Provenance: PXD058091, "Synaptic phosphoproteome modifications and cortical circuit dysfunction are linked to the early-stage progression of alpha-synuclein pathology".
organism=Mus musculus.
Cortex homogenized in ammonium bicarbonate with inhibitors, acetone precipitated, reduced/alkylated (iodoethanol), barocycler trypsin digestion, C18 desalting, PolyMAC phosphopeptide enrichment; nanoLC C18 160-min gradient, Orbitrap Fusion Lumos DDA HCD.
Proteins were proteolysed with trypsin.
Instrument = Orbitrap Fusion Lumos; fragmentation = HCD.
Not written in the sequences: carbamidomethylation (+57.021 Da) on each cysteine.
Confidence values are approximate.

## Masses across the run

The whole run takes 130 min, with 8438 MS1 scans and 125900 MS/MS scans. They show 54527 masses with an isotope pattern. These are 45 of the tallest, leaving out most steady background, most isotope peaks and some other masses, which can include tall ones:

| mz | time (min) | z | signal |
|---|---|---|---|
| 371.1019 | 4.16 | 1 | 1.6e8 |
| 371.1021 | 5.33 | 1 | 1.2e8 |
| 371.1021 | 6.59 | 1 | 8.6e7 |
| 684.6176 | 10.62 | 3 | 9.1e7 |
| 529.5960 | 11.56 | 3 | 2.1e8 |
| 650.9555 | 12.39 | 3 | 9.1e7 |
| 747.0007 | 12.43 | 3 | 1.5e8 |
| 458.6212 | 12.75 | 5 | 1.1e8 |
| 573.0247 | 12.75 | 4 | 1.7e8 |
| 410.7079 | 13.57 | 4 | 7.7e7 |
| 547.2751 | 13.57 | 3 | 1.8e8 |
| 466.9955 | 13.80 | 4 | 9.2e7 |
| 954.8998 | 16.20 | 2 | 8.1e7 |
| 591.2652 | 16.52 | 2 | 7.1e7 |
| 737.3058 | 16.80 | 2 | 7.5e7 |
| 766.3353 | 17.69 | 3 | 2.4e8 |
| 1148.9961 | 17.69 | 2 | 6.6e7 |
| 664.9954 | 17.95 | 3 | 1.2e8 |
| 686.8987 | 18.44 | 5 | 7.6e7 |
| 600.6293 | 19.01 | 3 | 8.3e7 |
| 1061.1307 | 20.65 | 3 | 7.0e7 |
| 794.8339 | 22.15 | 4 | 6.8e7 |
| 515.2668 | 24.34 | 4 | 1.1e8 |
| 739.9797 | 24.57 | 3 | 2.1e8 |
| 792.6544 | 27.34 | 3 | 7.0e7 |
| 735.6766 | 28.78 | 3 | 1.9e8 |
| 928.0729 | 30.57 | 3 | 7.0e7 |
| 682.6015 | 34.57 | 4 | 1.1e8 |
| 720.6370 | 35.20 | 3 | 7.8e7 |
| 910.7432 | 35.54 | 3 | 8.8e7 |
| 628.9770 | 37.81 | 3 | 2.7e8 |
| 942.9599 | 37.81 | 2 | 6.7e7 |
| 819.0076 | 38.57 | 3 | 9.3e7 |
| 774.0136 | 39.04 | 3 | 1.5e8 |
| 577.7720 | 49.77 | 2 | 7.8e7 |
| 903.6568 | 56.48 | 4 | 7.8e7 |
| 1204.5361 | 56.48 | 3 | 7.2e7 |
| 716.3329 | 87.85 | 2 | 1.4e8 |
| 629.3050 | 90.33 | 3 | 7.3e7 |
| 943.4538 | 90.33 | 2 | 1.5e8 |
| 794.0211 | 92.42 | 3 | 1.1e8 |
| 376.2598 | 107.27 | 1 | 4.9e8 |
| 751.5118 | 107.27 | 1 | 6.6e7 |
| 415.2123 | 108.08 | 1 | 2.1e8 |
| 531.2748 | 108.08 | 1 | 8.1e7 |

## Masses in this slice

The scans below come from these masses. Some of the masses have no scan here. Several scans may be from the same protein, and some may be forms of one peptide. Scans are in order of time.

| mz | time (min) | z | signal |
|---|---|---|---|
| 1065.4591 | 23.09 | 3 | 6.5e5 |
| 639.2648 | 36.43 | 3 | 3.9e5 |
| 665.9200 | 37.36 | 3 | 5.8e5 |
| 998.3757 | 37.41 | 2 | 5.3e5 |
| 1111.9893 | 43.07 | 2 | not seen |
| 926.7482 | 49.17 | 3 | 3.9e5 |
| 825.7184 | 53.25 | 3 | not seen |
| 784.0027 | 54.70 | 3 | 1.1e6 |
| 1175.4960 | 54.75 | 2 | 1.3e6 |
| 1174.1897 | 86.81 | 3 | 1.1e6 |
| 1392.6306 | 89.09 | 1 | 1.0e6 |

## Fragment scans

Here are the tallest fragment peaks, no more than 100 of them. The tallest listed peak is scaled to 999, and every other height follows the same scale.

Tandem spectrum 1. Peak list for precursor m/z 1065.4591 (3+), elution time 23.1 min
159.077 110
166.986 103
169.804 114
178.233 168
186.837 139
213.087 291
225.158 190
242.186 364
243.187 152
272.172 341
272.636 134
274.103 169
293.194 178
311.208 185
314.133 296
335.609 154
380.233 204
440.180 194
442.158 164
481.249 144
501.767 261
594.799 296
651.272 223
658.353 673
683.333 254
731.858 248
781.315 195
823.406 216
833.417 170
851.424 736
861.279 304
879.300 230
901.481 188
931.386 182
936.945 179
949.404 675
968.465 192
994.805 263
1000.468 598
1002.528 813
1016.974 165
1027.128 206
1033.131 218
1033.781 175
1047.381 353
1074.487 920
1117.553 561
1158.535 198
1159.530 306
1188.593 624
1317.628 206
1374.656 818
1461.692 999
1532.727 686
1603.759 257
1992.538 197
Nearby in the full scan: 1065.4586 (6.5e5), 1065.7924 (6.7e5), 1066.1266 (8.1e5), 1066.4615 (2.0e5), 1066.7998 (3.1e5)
Explained peaks: 159.077 internal-TG | 213.087 internal-PD | 225.158 b2-NH3 | 242.186 b2 | 272.636 y5-NH3^2+ | 274.103 internal-DTG | 311.208 b3-H3PO4 | 314.133 internal-PDT | 501.767 y9^2+ | 594.799 y11^2+ | 658.353 y6 | 781.315 b7-H3PO4 | 861.279 b7-H2O | 879.300 b7 | 901.481 y8 | 949.404 b9-H3PO4 | 968.465 y20^2+ | 1002.528 y9 | 1016.974 y21-H2O^2+ | 1047.381 b9 | 1074.487 y22^2+ | 1117.553 y10 | 1158.535 y24^2+ | 1188.593 y11 | 1317.628 y12 | 1374.656 y13 | 1461.692 y14 | 1532.727 y15 | 1603.759 y16
Putative peptide: KLS(+79.97)SSES(+79.97)PAPDTGSSAASGEADTSRPGTQQK (less likely) or KLS(+79.97)SS(+79.97)ESPAPDTGSSAASGEADTSRPGTQQK (less likely) or KLS(+79.97)S(+79.97)SESPAPDTGSSAASGEADTSRPGTQQK (less likely) or KLSSS(+79.97)ES(+79.97)PAPDTGSSAASGEADTSRPGTQQK (less likely)

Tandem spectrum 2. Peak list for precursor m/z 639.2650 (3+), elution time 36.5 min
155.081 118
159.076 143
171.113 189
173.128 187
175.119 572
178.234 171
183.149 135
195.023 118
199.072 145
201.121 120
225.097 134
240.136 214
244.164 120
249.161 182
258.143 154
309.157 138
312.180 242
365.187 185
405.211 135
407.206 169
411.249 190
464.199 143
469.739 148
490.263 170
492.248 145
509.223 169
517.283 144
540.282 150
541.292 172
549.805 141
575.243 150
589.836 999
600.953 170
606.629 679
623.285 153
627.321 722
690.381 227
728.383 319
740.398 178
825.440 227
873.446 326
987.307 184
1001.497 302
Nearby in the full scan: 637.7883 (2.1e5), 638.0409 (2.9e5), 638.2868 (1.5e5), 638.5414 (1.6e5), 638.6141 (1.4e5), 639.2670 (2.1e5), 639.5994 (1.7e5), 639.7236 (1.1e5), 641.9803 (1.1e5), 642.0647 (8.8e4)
Explained peaks: 171.113 b2 | 175.119 y1 | 240.136 b3-H2O | 258.143 b3 | 312.180 y2 | 405.211 y7-H2O^2+ | 411.249 y3 | 540.282 y4 | 623.285 y11^2+ | 627.321 y5 | 740.398 y6
Putative peptide: IGSMS(+79.97)DESDSSLSEVHR (less likely) or IGS(+79.97)MSDESDSSLSEVHR (less likely) or IGSMSDES(+79.97)DSSLSEVHR (less likely) or IGSMSDESDS(+79.97)SLSEVHR (less likely)

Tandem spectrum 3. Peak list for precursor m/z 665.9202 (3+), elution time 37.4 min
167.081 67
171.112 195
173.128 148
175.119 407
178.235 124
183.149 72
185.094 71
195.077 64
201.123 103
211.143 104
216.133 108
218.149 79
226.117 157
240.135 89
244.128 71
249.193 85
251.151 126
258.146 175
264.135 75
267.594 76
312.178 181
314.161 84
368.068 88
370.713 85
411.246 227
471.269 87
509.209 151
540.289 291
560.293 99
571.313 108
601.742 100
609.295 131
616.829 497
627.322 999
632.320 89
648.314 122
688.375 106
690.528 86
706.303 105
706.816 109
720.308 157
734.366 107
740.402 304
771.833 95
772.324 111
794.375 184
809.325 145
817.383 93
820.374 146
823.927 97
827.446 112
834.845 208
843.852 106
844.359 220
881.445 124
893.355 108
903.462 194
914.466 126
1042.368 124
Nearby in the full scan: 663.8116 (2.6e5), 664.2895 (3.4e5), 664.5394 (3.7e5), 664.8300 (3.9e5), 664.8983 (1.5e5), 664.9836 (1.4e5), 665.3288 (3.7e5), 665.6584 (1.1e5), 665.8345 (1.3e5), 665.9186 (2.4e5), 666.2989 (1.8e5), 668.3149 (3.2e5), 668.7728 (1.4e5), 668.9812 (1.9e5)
Explained peaks: 171.112 b2 | 175.119 y1 | 240.135 b3-H2O | 258.146 b3 | 312.178 y2 | 314.161 y5^2+ | 370.713 y6^2+ | 411.246 y3 | 540.289 y4 | 627.322 y5 | 740.402 y6 | 827.446 y7 | 914.466 y8
Putative peptide: IGSMS(+79.97)DES(+79.97)DSSLSEVHR (about even) or IGS(+79.97)MS(+79.97)DESDSSLSEVHR (less likely) or IGS(+79.97)MSDES(+79.97)DSSLSEVHR (less likely)

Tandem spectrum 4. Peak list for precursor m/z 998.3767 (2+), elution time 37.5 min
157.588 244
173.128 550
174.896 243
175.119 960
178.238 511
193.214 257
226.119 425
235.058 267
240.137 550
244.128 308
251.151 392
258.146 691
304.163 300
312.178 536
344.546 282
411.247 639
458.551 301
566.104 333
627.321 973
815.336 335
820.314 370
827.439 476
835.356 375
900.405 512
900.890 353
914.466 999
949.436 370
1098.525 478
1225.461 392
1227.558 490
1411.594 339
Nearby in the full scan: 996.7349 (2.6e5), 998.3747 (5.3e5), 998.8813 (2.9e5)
Explained peaks: 175.119 y1 | 240.137 b3-H2O | 258.146 b3 | 312.178 y2 | 411.247 y3 | 627.321 y5 | 827.439 y7 | 914.466 y8 | 1098.525 y10-H3PO4 | 1227.558 y11-H3PO4
Putative peptide: IGSMS(+79.97)DES(+79.97)DSSLSEVHR (about even) or IGS(+79.97)MSDES(+79.97)DSSLSEVHR (less likely)

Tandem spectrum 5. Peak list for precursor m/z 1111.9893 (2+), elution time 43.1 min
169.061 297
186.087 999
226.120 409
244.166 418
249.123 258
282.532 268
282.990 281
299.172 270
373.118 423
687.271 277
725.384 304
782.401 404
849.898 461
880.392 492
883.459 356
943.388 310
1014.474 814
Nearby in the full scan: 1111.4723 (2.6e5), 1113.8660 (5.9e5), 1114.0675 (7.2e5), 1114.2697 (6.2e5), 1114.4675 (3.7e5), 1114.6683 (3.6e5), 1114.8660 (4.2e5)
Explained peaks: 169.061 b2-NH3 | 186.087 b2 | 244.166 y2 | 299.172 b3 | 373.118 internal-PCD | 725.384 y7-H3PO4 | 782.401 y8-H3PO4 | 880.392 y8 | 883.459 y9-H3PO4
Putative peptide: ANIEPCDSQVQTGPDSLS(+79.97)PK (more likely than not) or ANIEPCDSQVQTGPDS(+79.97)LSPK (less likely)

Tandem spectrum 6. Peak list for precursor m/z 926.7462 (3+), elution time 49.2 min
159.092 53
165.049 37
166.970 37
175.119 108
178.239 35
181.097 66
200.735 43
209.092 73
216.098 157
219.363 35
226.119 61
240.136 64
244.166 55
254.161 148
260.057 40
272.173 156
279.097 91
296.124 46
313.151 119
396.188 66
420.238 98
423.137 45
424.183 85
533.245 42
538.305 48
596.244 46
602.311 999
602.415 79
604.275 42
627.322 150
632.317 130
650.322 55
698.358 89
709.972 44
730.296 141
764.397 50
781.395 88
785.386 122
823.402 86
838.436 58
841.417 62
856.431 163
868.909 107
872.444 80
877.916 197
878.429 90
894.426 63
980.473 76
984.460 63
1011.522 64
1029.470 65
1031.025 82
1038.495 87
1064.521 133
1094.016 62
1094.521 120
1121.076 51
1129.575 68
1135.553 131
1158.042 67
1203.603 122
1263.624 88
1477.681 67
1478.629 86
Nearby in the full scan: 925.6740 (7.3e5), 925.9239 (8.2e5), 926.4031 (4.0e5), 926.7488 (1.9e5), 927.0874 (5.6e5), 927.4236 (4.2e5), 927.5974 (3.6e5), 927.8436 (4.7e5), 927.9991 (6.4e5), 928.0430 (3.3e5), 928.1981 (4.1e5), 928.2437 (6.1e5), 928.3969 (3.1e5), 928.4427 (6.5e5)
Explained peaks: 175.119 y1 | 279.097 b2 | 538.305 y4 | 602.311 y10^2+ | 650.322 y5-NH3 | 764.397 y6 | 1094.521 y19-NH3^2+ | 1203.603 y10
Putative peptide: YDS(+79.97)QLSSNEEKVDPGERPESYLR (less likely) or YDSQLS(+79.97)SNEEKVDPGERPESYLR (less likely) or YDSQLSS(+79.97)NEEKVDPGERPESYLR (less likely)

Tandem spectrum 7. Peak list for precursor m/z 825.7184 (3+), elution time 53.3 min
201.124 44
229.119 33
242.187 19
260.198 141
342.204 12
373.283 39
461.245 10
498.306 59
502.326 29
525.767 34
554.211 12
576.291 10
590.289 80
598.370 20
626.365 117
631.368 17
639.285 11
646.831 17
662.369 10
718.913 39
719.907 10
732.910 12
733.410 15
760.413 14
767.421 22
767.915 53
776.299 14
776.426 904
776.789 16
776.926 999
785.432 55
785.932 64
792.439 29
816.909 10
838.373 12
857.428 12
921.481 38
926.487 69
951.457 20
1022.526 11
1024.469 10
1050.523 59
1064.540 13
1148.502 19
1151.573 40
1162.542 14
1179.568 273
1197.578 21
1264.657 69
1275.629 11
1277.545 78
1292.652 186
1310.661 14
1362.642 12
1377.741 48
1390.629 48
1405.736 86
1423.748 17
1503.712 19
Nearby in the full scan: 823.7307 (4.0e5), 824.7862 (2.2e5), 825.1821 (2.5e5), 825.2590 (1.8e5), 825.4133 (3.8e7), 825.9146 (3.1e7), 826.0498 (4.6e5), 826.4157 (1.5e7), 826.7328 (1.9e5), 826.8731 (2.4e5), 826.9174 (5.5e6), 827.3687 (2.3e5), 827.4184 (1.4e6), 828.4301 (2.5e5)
Explained peaks: 951.457 y8 | 1064.540 y9 | 1162.542 y10-NH3 | 1179.568 y10 | 1275.629 y11-NH3 | 1292.652 y11 | 1405.736 y12
Putative peptide: LEECHPSGCLIDLCLQMGVIM (more likely than not) or GSGEPAEQSHFM(+15.99)EDGTARQRLR (less likely)

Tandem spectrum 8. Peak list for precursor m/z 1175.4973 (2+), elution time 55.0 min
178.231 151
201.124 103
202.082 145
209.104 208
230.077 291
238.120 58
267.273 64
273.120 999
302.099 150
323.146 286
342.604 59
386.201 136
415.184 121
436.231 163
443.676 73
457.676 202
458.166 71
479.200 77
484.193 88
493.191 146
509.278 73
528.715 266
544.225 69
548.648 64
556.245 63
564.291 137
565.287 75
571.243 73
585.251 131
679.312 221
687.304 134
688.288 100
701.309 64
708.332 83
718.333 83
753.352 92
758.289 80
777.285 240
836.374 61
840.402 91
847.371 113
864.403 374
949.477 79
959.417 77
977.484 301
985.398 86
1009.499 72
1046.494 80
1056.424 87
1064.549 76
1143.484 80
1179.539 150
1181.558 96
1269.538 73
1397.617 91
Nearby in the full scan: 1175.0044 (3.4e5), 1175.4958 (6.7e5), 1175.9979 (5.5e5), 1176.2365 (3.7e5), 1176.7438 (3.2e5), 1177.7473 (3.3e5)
Explained peaks: 201.124 internal-LS | 202.082 y2-H3PO4 | 209.104 b2 | 273.120 y3-H3PO4 | 302.099 internal-GED | 323.146 b3 | 386.201 y4-H3PO4 | 415.184 internal-DLGE | 436.231 b4 | 564.291 b5 | 679.312 b6 | 687.304 y7-H3PO4 | 718.333 b7-H2O | 847.371 b8-NH3 | 864.403 b8 | 977.484 b9 | 1046.494 b10-H2O | 1179.539 b11
Putative peptide: AHNLQDGQLSDTGDLGEDIAS(+79.97)N (almost certain)

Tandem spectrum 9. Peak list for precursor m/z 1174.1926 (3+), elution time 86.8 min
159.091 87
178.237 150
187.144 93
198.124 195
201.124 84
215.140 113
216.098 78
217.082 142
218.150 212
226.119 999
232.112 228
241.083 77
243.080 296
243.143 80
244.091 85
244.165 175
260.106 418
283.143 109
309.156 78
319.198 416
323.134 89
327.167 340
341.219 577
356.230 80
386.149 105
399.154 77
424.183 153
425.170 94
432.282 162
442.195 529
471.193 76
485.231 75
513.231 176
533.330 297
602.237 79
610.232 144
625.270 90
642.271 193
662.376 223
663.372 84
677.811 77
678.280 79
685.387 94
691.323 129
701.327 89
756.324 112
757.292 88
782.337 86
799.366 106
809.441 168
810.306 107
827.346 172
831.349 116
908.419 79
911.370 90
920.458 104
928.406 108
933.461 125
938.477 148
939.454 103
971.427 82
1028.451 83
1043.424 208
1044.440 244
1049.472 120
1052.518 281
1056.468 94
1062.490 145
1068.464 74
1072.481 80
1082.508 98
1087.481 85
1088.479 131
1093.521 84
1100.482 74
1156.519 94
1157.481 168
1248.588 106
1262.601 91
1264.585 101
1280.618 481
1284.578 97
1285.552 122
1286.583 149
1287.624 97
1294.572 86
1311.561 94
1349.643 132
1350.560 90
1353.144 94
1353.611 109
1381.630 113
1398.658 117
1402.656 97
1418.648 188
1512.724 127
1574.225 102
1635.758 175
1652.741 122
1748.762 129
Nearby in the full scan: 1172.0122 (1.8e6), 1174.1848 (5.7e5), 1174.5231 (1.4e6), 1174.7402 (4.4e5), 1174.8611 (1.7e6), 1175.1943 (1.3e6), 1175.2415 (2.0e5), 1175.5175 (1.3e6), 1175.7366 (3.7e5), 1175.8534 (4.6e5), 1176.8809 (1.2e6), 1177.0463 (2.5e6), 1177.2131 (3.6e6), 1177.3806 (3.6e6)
Explained peaks: 201.124 y2-NH3 | 218.150 y2 | 232.112 a2 | 260.106 b2 | 309.156 internal-PQT-H2O | 319.198 y3 | 327.167 internal-PQT | 356.230 internal-NKL | 386.149 internal-CPQ | 432.282 y4 | 442.195 internal-PQTD | 513.231 internal-PQTDA | 533.330 y5 | 642.271 internal-PQTDAE | 662.376 y6 | 809.441 y7 | 938.477 y8 | 1052.518 y9 | 1262.601 y11-H2O | 1280.618 y11 | 1349.643 y12-H3PO4 | 1652.741 y15-H3PO4
Putative peptide: VCPQTDAENATDNKLISESS(+79.97)PMNEFETLTAK (more likely than not) or VCPQTDAENATDNKLIS(+79.97)ESSPMNEFETLTAK (less likely) or VCPQTDAENATDNKLISES(+79.97)SPMNEFETLTAK (less likely)

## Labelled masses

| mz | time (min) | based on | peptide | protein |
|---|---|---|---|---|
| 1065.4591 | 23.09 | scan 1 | KLS(+79.97)SSES(+79.97)PAPDTGSSAASGEADTSRPGTQQK (only a guess) | Kif21a, if the peptide is right |
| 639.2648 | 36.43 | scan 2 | IGSMS(+79.97)DESDSSLSEVHR (site uncertain) | a variant or close relative of Kif21a |
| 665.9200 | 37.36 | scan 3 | IGSMS(+79.97)DES(+79.97)DSSLSEVHR (site uncertain) | a variant or close relative of Kif21a |
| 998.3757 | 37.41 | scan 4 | IGSMS(+79.97)DES(+79.97)DSSLSEVHR (site uncertain) | a variant or close relative of Kif21a |
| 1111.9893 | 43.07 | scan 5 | ANIEPCDSQVQTGPDSLS(+79.97)PK (site uncertain) | RIKEN cDNA 2900026A02 gene (A0A1B0GR85) |
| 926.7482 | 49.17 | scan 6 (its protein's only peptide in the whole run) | YDS(+79.97)QLSSNEEKVDPGERPESYLR (only a guess) | Slc39a6, if the peptide is right (rests on one peptide) |
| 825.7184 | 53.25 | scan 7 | LEECHPSGCLIDLCLQMGVIM (uncertain) | Ano3, if the peptide is right |
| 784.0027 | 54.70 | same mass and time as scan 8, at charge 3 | AHNLQDGQLSDTGDLGEDIAS(+79.97)N | Kif21a |
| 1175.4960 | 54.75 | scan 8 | AHNLQDGQLSDTGDLGEDIAS(+79.97)N | Kif21a |
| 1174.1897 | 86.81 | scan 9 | VCPQTDAENATDNKLISESS(+79.97)PMNEFETLTAK (site uncertain) | Kif21a |
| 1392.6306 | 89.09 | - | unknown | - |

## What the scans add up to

- Scans 2, 3, 4, 8 and 9: 3 peptides of Kinesin-like protein KIF21A (Kif21a, Q9QXL2) or of its close relatives. Scan 1 may belong here too.